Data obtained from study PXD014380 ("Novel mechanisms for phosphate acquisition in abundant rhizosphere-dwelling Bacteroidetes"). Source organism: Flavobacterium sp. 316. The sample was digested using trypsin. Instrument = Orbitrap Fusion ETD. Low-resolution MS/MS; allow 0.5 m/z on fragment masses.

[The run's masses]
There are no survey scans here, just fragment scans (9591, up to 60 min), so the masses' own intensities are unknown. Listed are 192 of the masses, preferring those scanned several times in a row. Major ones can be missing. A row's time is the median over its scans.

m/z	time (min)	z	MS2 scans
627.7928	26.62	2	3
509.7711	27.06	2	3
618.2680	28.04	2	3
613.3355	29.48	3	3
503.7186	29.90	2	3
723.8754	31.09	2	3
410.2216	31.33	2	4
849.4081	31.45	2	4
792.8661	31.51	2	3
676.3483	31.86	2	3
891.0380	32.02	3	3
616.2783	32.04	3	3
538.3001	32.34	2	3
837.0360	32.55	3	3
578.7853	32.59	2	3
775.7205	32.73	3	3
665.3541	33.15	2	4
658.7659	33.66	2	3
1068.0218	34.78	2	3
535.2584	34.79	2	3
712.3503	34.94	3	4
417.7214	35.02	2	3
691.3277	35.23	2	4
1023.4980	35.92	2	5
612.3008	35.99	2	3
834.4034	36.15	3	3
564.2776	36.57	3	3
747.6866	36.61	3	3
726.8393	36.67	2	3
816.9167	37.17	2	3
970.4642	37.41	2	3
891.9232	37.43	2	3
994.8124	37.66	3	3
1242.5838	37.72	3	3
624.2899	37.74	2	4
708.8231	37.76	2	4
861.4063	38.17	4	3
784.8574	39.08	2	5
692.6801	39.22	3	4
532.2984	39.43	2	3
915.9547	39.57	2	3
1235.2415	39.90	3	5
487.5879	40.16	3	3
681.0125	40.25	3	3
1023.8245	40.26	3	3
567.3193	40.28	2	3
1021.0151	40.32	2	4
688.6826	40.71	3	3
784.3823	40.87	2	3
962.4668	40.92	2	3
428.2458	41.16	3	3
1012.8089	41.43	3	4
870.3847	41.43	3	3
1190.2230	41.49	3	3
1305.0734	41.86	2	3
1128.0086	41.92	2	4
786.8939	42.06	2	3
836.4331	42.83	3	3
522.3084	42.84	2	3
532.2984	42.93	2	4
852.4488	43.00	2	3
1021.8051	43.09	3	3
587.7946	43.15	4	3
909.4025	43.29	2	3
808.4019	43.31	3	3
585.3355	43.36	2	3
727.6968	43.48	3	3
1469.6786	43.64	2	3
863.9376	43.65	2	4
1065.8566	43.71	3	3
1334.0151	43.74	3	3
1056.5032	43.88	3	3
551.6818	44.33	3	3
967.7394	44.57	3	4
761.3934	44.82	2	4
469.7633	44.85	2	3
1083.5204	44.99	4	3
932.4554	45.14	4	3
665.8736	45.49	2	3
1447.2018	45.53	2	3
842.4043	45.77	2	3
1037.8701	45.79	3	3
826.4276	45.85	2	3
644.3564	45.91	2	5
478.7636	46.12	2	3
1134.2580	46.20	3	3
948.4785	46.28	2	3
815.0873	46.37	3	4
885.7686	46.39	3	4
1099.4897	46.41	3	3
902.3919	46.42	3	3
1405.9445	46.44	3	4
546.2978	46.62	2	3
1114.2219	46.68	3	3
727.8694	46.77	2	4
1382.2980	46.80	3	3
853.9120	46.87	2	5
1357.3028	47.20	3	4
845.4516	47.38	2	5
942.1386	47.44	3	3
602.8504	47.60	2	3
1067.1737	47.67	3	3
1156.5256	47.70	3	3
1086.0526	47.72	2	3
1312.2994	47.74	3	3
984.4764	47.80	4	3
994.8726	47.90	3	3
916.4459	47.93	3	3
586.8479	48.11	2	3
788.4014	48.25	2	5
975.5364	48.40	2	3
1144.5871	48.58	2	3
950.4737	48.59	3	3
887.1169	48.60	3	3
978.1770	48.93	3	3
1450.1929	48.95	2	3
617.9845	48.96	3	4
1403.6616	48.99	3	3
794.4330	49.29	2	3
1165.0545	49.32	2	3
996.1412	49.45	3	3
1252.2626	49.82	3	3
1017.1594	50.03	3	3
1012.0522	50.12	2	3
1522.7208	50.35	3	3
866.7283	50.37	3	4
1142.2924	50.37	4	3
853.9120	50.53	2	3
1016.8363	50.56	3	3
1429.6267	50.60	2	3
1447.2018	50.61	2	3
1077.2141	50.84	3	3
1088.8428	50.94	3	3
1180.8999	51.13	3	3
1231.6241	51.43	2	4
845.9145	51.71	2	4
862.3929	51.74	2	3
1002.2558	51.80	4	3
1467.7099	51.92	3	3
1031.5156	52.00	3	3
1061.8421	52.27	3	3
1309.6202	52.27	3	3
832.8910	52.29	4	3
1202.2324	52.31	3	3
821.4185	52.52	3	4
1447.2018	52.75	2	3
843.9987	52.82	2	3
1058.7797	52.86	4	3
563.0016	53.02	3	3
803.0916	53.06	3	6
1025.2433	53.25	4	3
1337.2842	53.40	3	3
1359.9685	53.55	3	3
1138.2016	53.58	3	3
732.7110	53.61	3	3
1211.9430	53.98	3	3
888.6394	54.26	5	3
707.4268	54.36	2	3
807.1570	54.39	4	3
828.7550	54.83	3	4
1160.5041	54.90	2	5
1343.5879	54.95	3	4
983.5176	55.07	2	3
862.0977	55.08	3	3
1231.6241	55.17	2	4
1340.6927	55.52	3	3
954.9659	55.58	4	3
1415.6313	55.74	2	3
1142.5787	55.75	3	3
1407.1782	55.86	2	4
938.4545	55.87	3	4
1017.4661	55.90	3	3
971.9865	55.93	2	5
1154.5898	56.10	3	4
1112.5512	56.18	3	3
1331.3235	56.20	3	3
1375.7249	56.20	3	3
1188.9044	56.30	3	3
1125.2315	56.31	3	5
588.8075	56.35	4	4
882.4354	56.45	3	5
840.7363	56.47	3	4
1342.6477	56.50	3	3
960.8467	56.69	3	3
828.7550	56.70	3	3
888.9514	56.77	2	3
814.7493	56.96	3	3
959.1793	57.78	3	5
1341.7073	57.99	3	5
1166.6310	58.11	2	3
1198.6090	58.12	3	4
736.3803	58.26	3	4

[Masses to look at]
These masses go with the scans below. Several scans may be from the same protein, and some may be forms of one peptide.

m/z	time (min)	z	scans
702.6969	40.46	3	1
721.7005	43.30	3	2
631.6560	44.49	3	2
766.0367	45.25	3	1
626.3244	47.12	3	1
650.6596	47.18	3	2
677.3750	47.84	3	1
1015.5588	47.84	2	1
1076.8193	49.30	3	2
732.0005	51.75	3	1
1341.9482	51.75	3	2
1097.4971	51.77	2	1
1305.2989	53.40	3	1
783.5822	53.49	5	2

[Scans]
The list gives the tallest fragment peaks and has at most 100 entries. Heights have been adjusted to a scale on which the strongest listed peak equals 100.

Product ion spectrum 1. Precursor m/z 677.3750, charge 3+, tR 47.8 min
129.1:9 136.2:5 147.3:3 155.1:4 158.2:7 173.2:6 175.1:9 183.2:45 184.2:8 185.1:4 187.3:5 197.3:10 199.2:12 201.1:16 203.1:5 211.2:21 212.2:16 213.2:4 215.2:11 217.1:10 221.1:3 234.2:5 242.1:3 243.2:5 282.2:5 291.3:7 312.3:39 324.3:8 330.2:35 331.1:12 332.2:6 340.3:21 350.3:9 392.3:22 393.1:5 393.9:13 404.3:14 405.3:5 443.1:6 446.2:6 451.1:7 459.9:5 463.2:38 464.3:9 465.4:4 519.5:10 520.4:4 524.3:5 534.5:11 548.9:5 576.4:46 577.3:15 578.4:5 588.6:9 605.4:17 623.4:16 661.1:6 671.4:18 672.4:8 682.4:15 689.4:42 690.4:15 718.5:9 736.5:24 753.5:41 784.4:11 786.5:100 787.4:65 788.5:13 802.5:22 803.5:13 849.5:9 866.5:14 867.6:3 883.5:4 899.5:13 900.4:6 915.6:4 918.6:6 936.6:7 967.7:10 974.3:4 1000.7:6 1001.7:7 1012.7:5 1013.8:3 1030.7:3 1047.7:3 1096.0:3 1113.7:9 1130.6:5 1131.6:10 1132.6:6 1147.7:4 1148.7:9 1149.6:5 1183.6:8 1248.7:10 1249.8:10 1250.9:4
Fragment matches:
175.1  y1
392.3  y3
463.2  y4
576.4  y5
689.4  y6
786.5  y7
393.9  y7++
899.5  y8
1000.7  y9
1147.7  y10
1248.7  y11
915.6  y16++
201.1  b2
330.2  b3
883.5  b8
1030.7  b9
1131.6  b10
784.4  b14++
446.2  y4-NH3
1130.6  y10-NH3
183.2  b2-H2O
312.3  b3-H2O
866.5  b8-NH3
393.1  y3 isotope
464.3  y4 isotope
577.3  y5 isotope
690.4  y6 isotope
787.4  y7 isotope
867.6  b8-NH3 isotope
900.4  y8 isotope
1132.6  b10 isotope
Peptide call: LSEIPNKTFTLPLIAGC(cam)R
Assignment confidence: 99%
From: Por secretion system C-terminal sorting domain-containing protein (SAMN02927916_4105, A0ABY0M1U6, Flavobacterium anhuiense)

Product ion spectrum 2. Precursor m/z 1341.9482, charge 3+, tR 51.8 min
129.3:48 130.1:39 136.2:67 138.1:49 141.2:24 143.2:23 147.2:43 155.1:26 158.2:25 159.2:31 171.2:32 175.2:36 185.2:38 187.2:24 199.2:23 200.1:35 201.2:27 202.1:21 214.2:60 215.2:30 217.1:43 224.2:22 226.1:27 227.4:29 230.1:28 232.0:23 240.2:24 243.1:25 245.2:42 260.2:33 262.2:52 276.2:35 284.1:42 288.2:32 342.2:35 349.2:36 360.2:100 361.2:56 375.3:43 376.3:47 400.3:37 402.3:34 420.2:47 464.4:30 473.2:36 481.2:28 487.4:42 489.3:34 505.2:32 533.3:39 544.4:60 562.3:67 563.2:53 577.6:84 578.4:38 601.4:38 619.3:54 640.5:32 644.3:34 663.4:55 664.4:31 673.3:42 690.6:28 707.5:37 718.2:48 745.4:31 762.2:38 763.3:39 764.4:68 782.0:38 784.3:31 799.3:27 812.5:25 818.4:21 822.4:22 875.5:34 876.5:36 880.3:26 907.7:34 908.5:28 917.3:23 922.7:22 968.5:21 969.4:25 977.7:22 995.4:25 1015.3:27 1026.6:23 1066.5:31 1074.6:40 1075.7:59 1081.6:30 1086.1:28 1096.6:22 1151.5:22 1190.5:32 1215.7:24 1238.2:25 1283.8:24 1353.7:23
Fragment matches:
147.2  y1
262.2  y2
376.3  y3
562.3  y4
663.4  y5
764.4  y6
1151.5  y9
400.3  b4
875.5  b8
812.5  b14++
187.2  a2
136.2  immonium Y
159.2  immonium W
664.4  y5 isotope
Peptide call: ITQGYQAILYQDDNFGGASTVINSDNSC(cam)LNTTWNDK
Assignment confidence: 90%
From: Por secretion system C-terminal sorting domain-containing protein (SAMN02927916_4105, A0ABY0M1U6, Flavobacterium anhuiense)

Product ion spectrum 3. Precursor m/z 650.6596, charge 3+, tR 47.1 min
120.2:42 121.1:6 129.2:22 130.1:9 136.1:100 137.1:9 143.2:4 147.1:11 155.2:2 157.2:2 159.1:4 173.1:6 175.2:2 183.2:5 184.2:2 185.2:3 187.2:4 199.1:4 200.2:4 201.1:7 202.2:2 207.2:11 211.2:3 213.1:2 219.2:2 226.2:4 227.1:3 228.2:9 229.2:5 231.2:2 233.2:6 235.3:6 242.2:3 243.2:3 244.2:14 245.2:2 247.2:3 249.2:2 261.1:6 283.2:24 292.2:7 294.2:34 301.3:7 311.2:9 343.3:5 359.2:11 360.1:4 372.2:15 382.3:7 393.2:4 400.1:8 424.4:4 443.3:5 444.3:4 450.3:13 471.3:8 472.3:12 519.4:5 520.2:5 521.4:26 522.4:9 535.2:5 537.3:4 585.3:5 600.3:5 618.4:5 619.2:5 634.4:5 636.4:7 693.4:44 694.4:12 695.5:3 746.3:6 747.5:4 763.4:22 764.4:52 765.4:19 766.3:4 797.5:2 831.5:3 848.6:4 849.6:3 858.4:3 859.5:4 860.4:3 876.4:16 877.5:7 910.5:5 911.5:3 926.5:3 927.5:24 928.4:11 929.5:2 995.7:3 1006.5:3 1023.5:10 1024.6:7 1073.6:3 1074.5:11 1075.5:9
Fragment matches:
147.1  y1
294.2  y2
393.2  y3
450.3  y4
521.4  y5
636.4  y6
693.4  y7
764.4  y8
927.5  y9
1074.5  y10
292.2  b2
535.2  b4
763.4  b6
876.4  b7
1023.5  b8
129.2  y1-H2O
859.5  b7-NH3
120.2  immonium F
136.1  immonium Y
522.4  y5 isotope
694.4  y7 isotope
765.4  y8 isotope
860.4  b7-NH3 isotope
877.5  b7 isotope
928.4  y9 isotope
1024.6  b8 isotope
1075.5  y10 isotope
Peptide call: YKNEDLIFYAGDAGVFK
Assignment confidence: 99%
From: Por secretion system C-terminal sorting domain-containing protein (SAMN02927916_4105, A0ABY0M1U6, Flavobacterium anhuiense)

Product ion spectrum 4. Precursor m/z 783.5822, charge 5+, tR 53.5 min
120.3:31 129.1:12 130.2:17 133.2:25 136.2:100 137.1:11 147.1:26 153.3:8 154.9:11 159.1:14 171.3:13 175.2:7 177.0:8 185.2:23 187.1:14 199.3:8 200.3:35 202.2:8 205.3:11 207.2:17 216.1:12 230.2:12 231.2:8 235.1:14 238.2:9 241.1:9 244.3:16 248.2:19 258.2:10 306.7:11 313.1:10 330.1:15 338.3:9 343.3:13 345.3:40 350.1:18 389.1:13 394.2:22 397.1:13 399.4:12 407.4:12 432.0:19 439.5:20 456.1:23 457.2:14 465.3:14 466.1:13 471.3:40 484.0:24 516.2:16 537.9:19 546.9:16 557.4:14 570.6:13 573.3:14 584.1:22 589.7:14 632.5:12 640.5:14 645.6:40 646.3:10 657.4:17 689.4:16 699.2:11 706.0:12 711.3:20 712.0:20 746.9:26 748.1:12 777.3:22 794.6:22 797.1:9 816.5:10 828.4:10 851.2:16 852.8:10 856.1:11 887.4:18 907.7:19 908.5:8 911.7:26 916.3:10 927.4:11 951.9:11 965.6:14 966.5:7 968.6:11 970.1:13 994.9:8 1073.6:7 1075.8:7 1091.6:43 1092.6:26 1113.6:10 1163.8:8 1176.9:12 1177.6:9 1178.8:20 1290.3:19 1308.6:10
Fragment matches:
147.1  y1
248.2  y2
345.3  y3
570.6  y5
657.4  y6
794.6  y7
907.7  y8
1091.6  y10
1178.8  y11
911.7  y17++
471.3  b3
129.1  y1-H2O
130.2  y1-NH3
230.2  y2-H2O
1073.6  y10-H2O
965.6  b8 or b17++
120.3  immonium F
136.2  immonium Y
159.1  immonium W
1092.6  y10 isotope
Peptide call: FWHLPGINIDNLAYGFAYDDVADQSPSLHSPQPTK
Assignment confidence: 99%
From: Por secretion system C-terminal sorting domain-containing protein (SAMN02927916_4105, A0ABY0M1U6, Flavobacterium anhuiense)

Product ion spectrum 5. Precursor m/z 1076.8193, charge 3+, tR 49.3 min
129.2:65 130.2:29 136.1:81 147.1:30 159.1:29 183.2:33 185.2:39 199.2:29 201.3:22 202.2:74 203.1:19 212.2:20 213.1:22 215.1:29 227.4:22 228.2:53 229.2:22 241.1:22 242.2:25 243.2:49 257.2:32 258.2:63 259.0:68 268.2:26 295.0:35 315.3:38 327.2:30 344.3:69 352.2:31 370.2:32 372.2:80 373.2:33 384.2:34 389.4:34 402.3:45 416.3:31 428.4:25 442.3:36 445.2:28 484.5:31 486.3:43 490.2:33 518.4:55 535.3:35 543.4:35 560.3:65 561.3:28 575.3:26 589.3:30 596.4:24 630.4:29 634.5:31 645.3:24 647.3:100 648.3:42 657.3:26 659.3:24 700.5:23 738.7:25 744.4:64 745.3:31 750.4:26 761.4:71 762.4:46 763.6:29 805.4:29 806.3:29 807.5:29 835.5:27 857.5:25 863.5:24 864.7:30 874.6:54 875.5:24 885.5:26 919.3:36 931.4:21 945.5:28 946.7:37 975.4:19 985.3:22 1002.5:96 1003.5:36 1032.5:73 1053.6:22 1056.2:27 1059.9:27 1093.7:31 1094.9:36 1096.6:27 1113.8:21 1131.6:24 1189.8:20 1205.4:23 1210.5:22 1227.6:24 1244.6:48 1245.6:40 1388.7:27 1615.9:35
Fragment matches:
147.1  y1
389.4  y3
560.3  y5
647.3  y6
761.4  y7
874.6  y8
945.5  y9
1002.5  y10
1244.6  y12
202.2  b2
259.0  b3
372.2  b4
535.3  b5
268.2  b5++
129.2  y1-H2O
257.2  y2-H2O
630.4  y6-NH3
857.5  y8-NH3
1227.6  y12-NH3
241.1  b3-H2O
242.2  b3-NH3
136.1  immonium Y
159.1  immonium W
561.3  y5 isotope
648.3  y6 isotope
875.5  y8 isotope
1003.5  y10 isotope
1245.6  y12 isotope
Peptide call: NSGLYMDVWNSSMSNGAGINQGALNSGNNQK
Assignment confidence: 90%
From: Por secretion system C-terminal sorting domain-containing protein (SAMN02927916_4105, A0ABY0M1U6, Flavobacterium anhuiense)

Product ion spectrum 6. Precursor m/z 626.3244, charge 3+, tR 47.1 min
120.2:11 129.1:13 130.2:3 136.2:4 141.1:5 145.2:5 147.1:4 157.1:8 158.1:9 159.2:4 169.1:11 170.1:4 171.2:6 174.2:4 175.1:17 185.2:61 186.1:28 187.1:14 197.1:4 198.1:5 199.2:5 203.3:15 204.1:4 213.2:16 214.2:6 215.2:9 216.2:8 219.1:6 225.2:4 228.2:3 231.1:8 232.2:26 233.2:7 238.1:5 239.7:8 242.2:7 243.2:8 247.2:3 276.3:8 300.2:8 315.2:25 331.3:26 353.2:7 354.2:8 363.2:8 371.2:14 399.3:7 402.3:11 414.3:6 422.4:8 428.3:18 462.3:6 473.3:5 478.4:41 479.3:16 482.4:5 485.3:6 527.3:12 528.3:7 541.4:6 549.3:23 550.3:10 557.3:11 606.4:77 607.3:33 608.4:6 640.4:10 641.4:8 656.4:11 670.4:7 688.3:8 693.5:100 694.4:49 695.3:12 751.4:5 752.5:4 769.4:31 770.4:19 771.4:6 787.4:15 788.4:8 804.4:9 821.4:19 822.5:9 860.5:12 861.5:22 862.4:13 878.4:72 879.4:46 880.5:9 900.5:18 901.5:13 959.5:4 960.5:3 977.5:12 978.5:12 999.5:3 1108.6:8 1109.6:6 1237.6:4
Fragment matches:
175.1  y1
232.2  y2
331.3  y3
478.4  y4
239.7  y4++
549.3  y5
606.4  y6
693.5  y7
821.4  y8
878.4  y9
977.5  y10
1108.6  y11
1237.6  y12
213.2  b2
399.3  b4
527.3  b5
640.4  b6
769.4  b7
900.5  b8
999.5  b9
157.1  y1-H2O
158.1  y1-NH3
215.2  y2-NH3
860.5  y9-H2O
861.5  y9-NH3
959.5  y10-H2O
751.4  b7-H2O
185.2  a2
242.2  a3
371.2  a4
804.4  y15++ or y8-NH3
120.2  immonium F
479.3  y4 isotope
550.3  y5 isotope
607.3  y6 isotope
694.4  y7 isotope
770.4  b7 isotope
822.5  y8 isotope
862.4  y9-NH3 isotope
879.4  y9 isotope
901.5  b8 isotope
1109.6  y11 isotope
Peptide call: VIGEQLEMVGQSGAFVGR
Assignment confidence: 99%
From: Por secretion system C-terminal sorting domain-containing protein (SAMN02927916_4105, A0ABY0M1U6, Flavobacterium anhuiense)

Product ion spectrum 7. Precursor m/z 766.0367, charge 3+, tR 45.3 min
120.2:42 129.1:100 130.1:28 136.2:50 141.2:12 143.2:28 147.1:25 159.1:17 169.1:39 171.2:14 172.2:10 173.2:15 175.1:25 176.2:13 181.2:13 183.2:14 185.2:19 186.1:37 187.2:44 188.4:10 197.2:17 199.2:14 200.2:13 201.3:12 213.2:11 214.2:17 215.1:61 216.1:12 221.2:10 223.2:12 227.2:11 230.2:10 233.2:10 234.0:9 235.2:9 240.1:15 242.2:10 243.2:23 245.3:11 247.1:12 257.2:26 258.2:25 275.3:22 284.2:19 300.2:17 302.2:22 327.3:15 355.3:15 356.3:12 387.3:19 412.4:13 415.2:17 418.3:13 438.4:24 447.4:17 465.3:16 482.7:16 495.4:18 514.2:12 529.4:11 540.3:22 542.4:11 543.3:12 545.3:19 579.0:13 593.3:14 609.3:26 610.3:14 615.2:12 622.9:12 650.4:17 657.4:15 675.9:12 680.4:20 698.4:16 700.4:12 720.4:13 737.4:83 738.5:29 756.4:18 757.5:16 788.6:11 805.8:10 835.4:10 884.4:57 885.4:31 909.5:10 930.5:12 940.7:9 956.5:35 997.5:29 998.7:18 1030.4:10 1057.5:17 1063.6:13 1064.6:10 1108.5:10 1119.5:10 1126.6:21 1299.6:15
Fragment matches:
147.1  y1
275.3  y2
438.4  y3
495.4  y4
609.3  y5
680.4  y6
737.4  y7
884.4  y8
997.5  y9
1126.6  y10
215.1  b2
302.2  b3
465.3  b4
593.3  b5
756.4  b6
1057.5  b9
529.4  b9++
1299.6  b11
650.4  b11++
129.1  y1-H2O
257.2  y2-H2O
720.4  y7-NH3
187.2  a2
120.2  immonium F
136.2  immonium Y
610.3  y5 isotope
738.5  y7 isotope
885.4  y8 isotope
998.7  y9 isotope
Peptide call: VDSYKYPM(ox)GLELFGANGYQK
Assignment confidence: 99%
From: Por secretion system C-terminal sorting domain-containing protein (SAMN02927916_4105, A0ABY0M1U6, Flavobacterium anhuiense)

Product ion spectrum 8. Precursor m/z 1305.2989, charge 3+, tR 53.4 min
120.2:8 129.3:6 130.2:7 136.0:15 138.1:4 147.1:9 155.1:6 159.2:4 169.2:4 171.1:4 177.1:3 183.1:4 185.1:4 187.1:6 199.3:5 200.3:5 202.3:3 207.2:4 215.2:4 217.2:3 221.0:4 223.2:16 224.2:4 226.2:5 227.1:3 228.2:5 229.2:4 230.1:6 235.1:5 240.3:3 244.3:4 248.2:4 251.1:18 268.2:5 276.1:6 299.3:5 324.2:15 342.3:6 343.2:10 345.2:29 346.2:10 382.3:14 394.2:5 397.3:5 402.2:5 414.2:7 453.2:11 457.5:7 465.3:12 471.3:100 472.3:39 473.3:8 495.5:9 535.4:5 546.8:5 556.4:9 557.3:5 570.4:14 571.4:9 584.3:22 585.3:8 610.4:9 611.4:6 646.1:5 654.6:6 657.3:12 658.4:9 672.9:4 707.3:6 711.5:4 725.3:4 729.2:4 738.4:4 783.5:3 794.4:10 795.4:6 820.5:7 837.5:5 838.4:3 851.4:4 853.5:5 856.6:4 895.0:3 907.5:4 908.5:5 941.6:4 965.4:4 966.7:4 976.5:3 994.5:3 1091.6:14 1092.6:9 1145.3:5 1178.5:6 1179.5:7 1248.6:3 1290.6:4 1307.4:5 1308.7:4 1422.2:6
Same neutral mass as scan 4, at another charge and at about the same time. The peaks in common include scan 4's y1, y2, y3, y5, y6, y7, y8 and y10.
Fragment matches:
147.1  y1
248.2  y2
345.2  y3
473.3  y4
570.4  y5
657.3  y6
794.4  y7
907.5  y8
994.5  y9
1091.6  y10
471.3  b3
584.3  b4
738.4  b6
851.4  b7
976.5  y9-H2O
453.2  b3-H2O
1290.6  b11-NH3
556.4  a4
136.0  immonium Y
159.2  immonium W
472.3  b3 isotope
585.3  b4 isotope
795.4  y7 isotope
1092.6  y10 isotope
Peptide call: FWHLPGINIDNLAYGFAYDDVADQSPSLHSPQPTK
Assignment confidence: 99%
From: Por secretion system C-terminal sorting domain-containing protein (SAMN02927916_4105, A0ABY0M1U6, Flavobacterium anhuiense)

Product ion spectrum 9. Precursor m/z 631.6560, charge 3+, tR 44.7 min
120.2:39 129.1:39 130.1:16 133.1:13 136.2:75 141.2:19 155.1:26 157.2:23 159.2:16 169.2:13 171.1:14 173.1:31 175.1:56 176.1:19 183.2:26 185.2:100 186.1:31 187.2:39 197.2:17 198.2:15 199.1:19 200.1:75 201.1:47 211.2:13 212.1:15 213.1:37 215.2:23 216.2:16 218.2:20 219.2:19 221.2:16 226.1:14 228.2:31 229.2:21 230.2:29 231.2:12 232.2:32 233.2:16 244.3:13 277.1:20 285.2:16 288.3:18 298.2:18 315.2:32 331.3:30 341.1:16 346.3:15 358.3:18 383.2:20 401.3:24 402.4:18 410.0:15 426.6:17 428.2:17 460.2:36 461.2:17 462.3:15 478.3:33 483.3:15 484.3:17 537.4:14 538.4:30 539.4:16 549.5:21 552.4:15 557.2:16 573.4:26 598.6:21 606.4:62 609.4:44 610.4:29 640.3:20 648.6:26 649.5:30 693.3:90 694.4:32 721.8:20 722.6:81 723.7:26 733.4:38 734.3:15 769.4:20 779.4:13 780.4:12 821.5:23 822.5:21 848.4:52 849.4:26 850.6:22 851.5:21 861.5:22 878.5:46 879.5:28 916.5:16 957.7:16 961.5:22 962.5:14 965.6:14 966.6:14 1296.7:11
Against scan 6, the neutral mass is about 15.99 Da heavier. The peaks in common include scan 6's y1, y2, y3, y4, y6, y7, y8 and y9. Moved by the same mass: that scan's b8 to 916.5.
Fragment matches:
175.1  y1
232.2  y2
331.3  y3
478.3  y4
606.4  y6
693.3  y7
821.5  y8
878.5  y9
213.1  b2
640.3  b6
769.4  b7
916.5  b8
215.2  y2-NH3
460.2  y4-H2O
861.5  y9-NH3
185.2  a2
120.2  immonium F
694.4  y7 isotope
879.5  y9 isotope
Peptide call: VIGEQLEM(ox)VGQSGAFVGR
Assignment confidence: 99%
From: Por secretion system C-terminal sorting domain-containing protein (SAMN02927916_4105, A0ABY0M1U6, Flavobacterium anhuiense)

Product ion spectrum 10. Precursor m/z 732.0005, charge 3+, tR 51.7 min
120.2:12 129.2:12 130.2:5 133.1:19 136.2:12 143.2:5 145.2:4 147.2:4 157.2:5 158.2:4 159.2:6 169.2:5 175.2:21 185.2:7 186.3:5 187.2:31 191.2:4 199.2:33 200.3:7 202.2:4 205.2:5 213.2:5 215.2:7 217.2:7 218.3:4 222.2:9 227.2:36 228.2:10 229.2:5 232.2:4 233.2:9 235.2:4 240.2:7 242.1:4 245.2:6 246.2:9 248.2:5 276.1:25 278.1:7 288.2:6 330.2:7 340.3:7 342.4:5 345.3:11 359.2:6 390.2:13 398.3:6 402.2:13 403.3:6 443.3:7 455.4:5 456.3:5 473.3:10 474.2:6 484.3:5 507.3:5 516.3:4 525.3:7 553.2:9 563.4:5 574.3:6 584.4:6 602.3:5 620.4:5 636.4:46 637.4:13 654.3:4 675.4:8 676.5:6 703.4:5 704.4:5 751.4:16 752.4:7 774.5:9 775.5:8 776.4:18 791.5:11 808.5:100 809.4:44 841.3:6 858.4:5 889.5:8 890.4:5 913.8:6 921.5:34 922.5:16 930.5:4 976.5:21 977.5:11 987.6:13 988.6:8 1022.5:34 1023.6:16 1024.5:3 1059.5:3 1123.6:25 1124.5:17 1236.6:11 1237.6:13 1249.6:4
Fragment matches:
175.2  y1
246.2  y2
359.2  y3
473.3  y4
636.4  y5
751.4  y6
808.5  y7
921.5  y8
1022.5  y9
1249.6  y12
276.1  b2
390.2  b3
553.2  b4
654.3  b5
858.4  b7
1059.5  b10
157.2  y1-H2O
456.3  y4-NH3
841.3  b7-NH3
248.2  a2
525.3  a4
120.2  immonium F
136.2  immonium Y
752.4  y6 isotope
809.4  y7 isotope
922.5  y8 isotope
1023.6  y9 isotope
Peptide call: DC(cam)NYTGFSGGLTIGDYNLAR
Assignment confidence: 99%
From: Por secretion system C-terminal sorting domain-containing protein (SAMN02927916_4105, A0ABY0M1U6, Flavobacterium anhuiense)

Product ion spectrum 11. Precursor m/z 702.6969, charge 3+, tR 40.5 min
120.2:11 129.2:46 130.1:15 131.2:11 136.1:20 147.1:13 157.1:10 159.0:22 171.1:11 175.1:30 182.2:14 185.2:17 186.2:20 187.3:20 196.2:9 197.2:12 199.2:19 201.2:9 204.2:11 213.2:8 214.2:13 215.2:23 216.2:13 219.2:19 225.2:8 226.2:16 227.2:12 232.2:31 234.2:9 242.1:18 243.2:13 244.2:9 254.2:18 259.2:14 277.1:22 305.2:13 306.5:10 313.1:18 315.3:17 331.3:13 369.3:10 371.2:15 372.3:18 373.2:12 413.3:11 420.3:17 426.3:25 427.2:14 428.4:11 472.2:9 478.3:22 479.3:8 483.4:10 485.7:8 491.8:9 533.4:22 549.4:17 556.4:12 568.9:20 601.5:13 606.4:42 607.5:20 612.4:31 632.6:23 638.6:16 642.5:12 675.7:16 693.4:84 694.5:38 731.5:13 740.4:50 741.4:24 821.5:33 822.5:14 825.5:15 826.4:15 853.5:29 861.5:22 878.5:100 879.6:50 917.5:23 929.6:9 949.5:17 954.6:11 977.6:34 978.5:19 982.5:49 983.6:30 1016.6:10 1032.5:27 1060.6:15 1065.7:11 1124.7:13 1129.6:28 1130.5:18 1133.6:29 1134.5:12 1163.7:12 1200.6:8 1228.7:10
Against scan 9, the neutral mass is about 213.12 Da heavier. Recurring here: that scan's y1, y2, y3, y4, y6, y7, y8 and y9. Moved by the same mass: scan 9's b2 to 426.3 (b4 here), b6 to 853.5 (b8 here), b7 to 982.5 (b9 here), b8 to 1129.6 (b10 here).
Fragment matches:
175.1  y1
232.2  y2
331.3  y3
478.3  y4
549.4  y5
606.4  y6
693.4  y7
821.5  y8
878.5  y9
977.6  y10
1124.7  y11
426.3  b4
612.4  b6
740.4  b7
853.5  b8
982.5  b9
491.8  b9++
1129.6  b10
1228.7  b11
215.2  y2-NH3
196.2  b2-H2O
825.5  a8
954.6  a9
157.1  y1-H2O or b3++
214.2  b2 or y2-H2O
313.1  b3 or y3-H2O
120.2  immonium F
479.3  y4 isotope
607.5  y6 isotope
694.5  y7 isotope
741.4  b7 isotope
822.5  y8 isotope
879.6  y9 isotope
978.5  y10 isotope
983.6  b9 isotope
1130.5  b10 isotope
Peptide call: GRVIGEQLEM(ox)VGQSGAFVGR
Assignment confidence: 99%
From: Por secretion system C-terminal sorting domain-containing protein (SAMN02927916_4105, A0ABY0M1U6, Flavobacterium anhuiense)

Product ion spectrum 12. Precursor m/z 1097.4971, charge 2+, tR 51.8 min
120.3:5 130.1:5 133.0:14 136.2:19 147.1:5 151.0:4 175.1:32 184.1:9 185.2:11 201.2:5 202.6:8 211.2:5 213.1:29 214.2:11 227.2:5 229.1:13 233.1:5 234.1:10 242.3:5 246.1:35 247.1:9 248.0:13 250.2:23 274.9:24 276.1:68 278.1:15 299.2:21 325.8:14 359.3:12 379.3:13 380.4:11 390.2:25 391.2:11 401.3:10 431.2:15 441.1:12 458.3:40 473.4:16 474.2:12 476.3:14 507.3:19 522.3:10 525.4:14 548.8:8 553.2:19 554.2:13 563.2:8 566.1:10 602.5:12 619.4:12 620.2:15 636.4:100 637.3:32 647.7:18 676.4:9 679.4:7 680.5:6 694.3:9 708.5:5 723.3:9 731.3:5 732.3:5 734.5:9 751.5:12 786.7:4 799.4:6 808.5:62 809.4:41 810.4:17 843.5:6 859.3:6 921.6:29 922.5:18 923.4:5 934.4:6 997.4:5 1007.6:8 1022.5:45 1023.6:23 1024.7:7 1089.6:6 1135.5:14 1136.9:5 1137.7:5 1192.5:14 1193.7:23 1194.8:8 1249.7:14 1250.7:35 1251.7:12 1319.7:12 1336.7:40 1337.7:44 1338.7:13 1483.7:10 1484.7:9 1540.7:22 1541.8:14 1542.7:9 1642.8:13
Same neutral mass as scan 10, at another charge and at about the same time. Shared peaks include scan 10's y3, y4, y5, y6, y7, y8, y9 and y12.
Fragment matches:
175.1  y1
246.1  y2
359.3  y3
473.4  y4
636.4  y5
751.5  y6
808.5  y7
921.6  y8
1022.5  y9
1135.5  y10
1192.5  y11
1249.7  y12
1336.7  y13
1483.7  y14
276.1  b2
390.2  b3
553.2  b4
229.1  y2-NH3
619.4  y5-NH3
694.3  b6-NH3
248.0  a2
1540.7  b15-H2O or y15
136.2  immonium Y
637.3  y5 isotope
809.4  y7 isotope
922.5  y8 isotope
1023.6  y9 isotope
1484.7  y14 isotope
Peptide call: DC(cam)NYTGFSGGLTIGDYNLAR
Assignment confidence: 99%
From: Por secretion system C-terminal sorting domain-containing protein (SAMN02927916_4105, A0ABY0M1U6, Flavobacterium anhuiense)

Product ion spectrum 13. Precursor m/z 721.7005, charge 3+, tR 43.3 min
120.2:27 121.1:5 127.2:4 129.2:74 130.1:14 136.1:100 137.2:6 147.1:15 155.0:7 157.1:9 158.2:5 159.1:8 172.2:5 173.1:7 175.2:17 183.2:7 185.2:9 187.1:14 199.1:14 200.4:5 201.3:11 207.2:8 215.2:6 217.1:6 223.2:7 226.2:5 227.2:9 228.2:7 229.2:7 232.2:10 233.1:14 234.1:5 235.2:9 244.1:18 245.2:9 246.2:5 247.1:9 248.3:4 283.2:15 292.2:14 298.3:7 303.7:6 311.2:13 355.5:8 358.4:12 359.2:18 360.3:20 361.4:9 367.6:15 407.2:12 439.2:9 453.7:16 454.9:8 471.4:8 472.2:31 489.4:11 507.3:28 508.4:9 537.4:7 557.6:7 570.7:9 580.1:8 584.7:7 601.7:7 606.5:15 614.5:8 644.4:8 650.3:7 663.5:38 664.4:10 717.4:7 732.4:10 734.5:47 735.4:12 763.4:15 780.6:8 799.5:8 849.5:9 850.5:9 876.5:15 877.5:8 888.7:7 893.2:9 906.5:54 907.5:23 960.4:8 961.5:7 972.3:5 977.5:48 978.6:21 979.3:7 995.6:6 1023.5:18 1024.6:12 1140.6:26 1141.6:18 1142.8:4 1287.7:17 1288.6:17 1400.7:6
Compared with scan 3, this peptide measures about 213.12 Da heavier. Shared peaks include that scan's b2, b6, b7 and b8. Shifted by that mass: that scan's y1 to 360.3 (y3 here), y2 to 507.3 (y4 here), y3 to 606.5 (y5 here), y4 to 663.5 (y6 here), y5 to 734.5 (y7 here).
Fragment matches:
175.2  y1
232.2  y2
360.3  y3
507.3  y4
606.5  y5
303.7  y5++
663.5  y6
734.5  y7
849.5  y8
906.5  y9
453.7  y9++
977.5  y10
489.4  y10++
1140.6  y11
570.7  y11++
1287.7  y12
644.4  y12++
1400.7  y13
292.2  b2
650.3  b5
763.4  b6
876.5  b7
1023.5  b8
157.1  y1-H2O
215.2  y2-NH3
717.4  y7-NH3
120.2  immonium F
136.1  immonium Y
508.4  y4 isotope
664.4  y6 isotope
877.5  b7 isotope
907.5  y9 isotope
978.6  y10 isotope
1024.6  b8 isotope
1141.6  y11 isotope
1288.6  y12 isotope
Peptide call: YKNEDLIFYAGDAGVFKGR
Assignment confidence: 99%
From: Por secretion system C-terminal sorting domain-containing protein (SAMN02927916_4105, A0ABY0M1U6, Flavobacterium anhuiense)

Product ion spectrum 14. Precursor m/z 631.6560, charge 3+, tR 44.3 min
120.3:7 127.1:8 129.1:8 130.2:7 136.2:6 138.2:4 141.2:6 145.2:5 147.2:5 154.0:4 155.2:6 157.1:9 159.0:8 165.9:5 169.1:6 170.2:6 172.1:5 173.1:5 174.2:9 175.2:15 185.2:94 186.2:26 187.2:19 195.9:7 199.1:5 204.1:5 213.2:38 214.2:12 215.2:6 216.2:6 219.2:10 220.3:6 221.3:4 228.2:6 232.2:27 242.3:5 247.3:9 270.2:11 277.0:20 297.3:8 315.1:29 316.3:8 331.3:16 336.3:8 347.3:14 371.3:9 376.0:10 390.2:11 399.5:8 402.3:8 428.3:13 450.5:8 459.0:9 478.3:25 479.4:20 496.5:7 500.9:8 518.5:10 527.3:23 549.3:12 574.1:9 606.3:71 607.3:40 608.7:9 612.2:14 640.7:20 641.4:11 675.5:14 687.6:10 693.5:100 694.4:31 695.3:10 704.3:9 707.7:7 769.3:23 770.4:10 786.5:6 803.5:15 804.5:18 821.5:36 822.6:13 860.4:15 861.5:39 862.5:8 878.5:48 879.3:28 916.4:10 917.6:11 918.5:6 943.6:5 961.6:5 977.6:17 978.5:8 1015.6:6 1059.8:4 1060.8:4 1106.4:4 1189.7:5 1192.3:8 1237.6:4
Same precursor as scan 9 and at about the same time. The peaks in common include that scan's y1, y2, y3, y4, y6, y7, y8 and y9.
Fragment matches:
175.2  y1
232.2  y2
331.3  y3
478.3  y4
549.3  y5
606.3  y6
693.5  y7
347.3  y7++
821.5  y8
878.5  y9
977.6  y10
213.2  b2
270.2  b3
527.3  b5
916.4  b8
1015.6  b9
157.1  y1-H2O
861.5  y9-NH3
185.2  a2
242.3  a3
371.3  a4
803.5  y15-H2O++ or y8-H2O
120.3  immonium F
694.4  y7 isotope
822.6  y8 isotope
862.5  y9-NH3 isotope
879.3  y9 isotope
978.5  y10 isotope
Peptide call: VIGEQLEM(ox)VGQSGAFVGR
Assignment confidence: 99%
From: Por secretion system C-terminal sorting domain-containing protein (SAMN02927916_4105, A0ABY0M1U6, Flavobacterium anhuiense)

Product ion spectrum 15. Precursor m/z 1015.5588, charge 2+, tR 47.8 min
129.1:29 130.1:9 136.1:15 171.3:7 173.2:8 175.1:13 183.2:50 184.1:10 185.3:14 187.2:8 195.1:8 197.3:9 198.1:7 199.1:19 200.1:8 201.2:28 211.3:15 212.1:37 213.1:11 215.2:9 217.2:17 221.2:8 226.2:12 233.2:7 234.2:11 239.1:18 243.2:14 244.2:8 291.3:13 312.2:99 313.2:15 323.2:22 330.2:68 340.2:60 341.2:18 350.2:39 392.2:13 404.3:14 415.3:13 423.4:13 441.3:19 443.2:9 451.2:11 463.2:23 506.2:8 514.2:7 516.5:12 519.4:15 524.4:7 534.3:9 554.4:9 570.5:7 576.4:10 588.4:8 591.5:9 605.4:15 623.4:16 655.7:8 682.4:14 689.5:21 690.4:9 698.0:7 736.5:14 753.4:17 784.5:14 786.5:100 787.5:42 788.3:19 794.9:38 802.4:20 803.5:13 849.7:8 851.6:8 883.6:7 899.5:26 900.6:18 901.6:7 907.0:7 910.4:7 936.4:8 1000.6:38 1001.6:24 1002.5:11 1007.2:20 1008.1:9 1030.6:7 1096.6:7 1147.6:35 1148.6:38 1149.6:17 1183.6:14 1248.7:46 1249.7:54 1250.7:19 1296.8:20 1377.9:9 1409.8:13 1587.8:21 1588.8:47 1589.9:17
Same neutral mass as scan 1, in a different charge state and at about the same time. Shared peaks include scan 1's y4, y5, y6, y7, y8, y9, y10 and y11.
Fragment matches:
175.1  y1
392.2  y3
463.2  y4
576.4  y5
689.5  y6
786.5  y7
899.5  y8
1000.6  y9
1147.6  y10
1248.7  y11
1587.8  y14
794.9  y14++
201.2  b2
330.2  b3
443.2  b4
883.6  b8
1030.6  b9
784.5  b14++
183.2  b2-H2O
312.2  b3-H2O
173.2  a2
415.3  a4
690.4  y6 isotope
787.5  y7 isotope
900.6  y8 isotope
1001.6  y9 isotope
Peptide call: LSEIPNKTFTLPLIAGC(cam)R
Assignment confidence: 99%
From: Por secretion system C-terminal sorting domain-containing protein (SAMN02927916_4105, A0ABY0M1U6, Flavobacterium anhuiense)

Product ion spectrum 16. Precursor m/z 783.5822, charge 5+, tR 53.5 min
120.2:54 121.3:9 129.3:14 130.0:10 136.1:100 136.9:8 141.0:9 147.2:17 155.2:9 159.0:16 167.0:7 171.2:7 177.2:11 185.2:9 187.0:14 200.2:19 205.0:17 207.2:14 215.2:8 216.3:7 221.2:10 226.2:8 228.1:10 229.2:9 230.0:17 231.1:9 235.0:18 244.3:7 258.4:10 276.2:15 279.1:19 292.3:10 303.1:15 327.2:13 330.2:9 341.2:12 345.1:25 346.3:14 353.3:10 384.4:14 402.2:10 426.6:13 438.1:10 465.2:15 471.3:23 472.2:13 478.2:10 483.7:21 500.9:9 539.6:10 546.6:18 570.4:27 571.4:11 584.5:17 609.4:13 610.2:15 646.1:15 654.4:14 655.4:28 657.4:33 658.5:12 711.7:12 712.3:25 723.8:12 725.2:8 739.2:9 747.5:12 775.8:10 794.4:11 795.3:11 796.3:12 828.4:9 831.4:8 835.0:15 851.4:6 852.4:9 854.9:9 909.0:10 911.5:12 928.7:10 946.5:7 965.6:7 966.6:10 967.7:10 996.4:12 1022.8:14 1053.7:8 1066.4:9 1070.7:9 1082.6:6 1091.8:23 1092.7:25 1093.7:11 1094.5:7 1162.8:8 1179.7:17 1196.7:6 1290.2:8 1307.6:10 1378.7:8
Same precursor as scan 4 and at about the same time. Recurring here: scan 4's b3, y1, y5, y6, y7, y10 and y17++.
Fragment matches:
147.2  y1
570.4  y5
657.4  y6
794.4  y7
1091.8  y10
911.5  y17++
946.5  y26+++
471.3  b3
341.2  b5++
851.4  b7
327.2  y3-H2O
120.2  immonium F
136.1  immonium Y
159.0  immonium W
571.4  y5 isotope
658.5  y6 isotope
Peptide call: FWHLPGINIDNLAYGFAYDDVADQSPSLHSPQPTK
Assignment confidence: 99%
From: Por secretion system C-terminal sorting domain-containing protein (SAMN02927916_4105, A0ABY0M1U6, Flavobacterium anhuiense)

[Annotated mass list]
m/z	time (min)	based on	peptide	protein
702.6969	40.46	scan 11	GRVIGEQLEM(ox)VGQSGAFVGR	Por secretion system C-terminal sorting domain-containing protein (A0ABY0M1U6)
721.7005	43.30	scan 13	YKNEDLIFYAGDAGVFKGR	Por secretion system C-terminal sorting domain-containing protein (A0ABY0M1U6)
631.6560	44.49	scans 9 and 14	VIGEQLEM(ox)VGQSGAFVGR	Por secretion system C-terminal sorting domain-containing protein (A0ABY0M1U6)
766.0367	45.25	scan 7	VDSYKYPM(ox)GLELFGANGYQK	Por secretion system C-terminal sorting domain-containing protein (A0ABY0M1U6)
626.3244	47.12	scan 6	VIGEQLEMVGQSGAFVGR	Por secretion system C-terminal sorting domain-containing protein (A0ABY0M1U6)
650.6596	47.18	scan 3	YKNEDLIFYAGDAGVFK	Por secretion system C-terminal sorting domain-containing protein (A0ABY0M1U6)
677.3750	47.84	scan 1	LSEIPNKTFTLPLIAGC(cam)R	Por secretion system C-terminal sorting domain-containing protein (A0ABY0M1U6)
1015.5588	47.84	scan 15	LSEIPNKTFTLPLIAGC(cam)R	Por secretion system C-terminal sorting domain-containing protein (A0ABY0M1U6)
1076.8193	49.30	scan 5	NSGLYMDVWNSSMSNGAGINQGALNSGNNQK	Por secretion system C-terminal sorting domain-containing protein (A0ABY0M1U6)
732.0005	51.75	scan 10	DC(cam)NYTGFSGGLTIGDYNLAR	Por secretion system C-terminal sorting domain-containing protein (A0ABY0M1U6)
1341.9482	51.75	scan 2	ITQGYQAILYQDDNFGGASTVINSDNSC(cam)LNTTWNDK	Por secretion system C-terminal sorting domain-containing protein (A0ABY0M1U6)
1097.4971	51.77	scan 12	DC(cam)NYTGFSGGLTIGDYNLAR	Por secretion system C-terminal sorting domain-containing protein (A0ABY0M1U6)
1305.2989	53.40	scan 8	FWHLPGINIDNLAYGFAYDDVADQSPSLHSPQPTK	Por secretion system C-terminal sorting domain-containing protein (A0ABY0M1U6)
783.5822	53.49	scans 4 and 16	FWHLPGINIDNLAYGFAYDDVADQSPSLHSPQPTK	Por secretion system C-terminal sorting domain-containing protein (A0ABY0M1U6)

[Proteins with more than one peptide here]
- Scans 1, 2, 3, 4, 5, 6, 7, 8, 9, 10, 11, 12, 13, 14, 15 and 16: 10 peptides of Por secretion system C-terminal sorting domain-containing protein (SAMN02927916_4105, A0ABY0M1U6, Flavobacterium anhuiense). These scans cover residues 102-119, 178-197, 261-297, 373-407, 435-454, 470-505 and 530-560 of its 882 residues.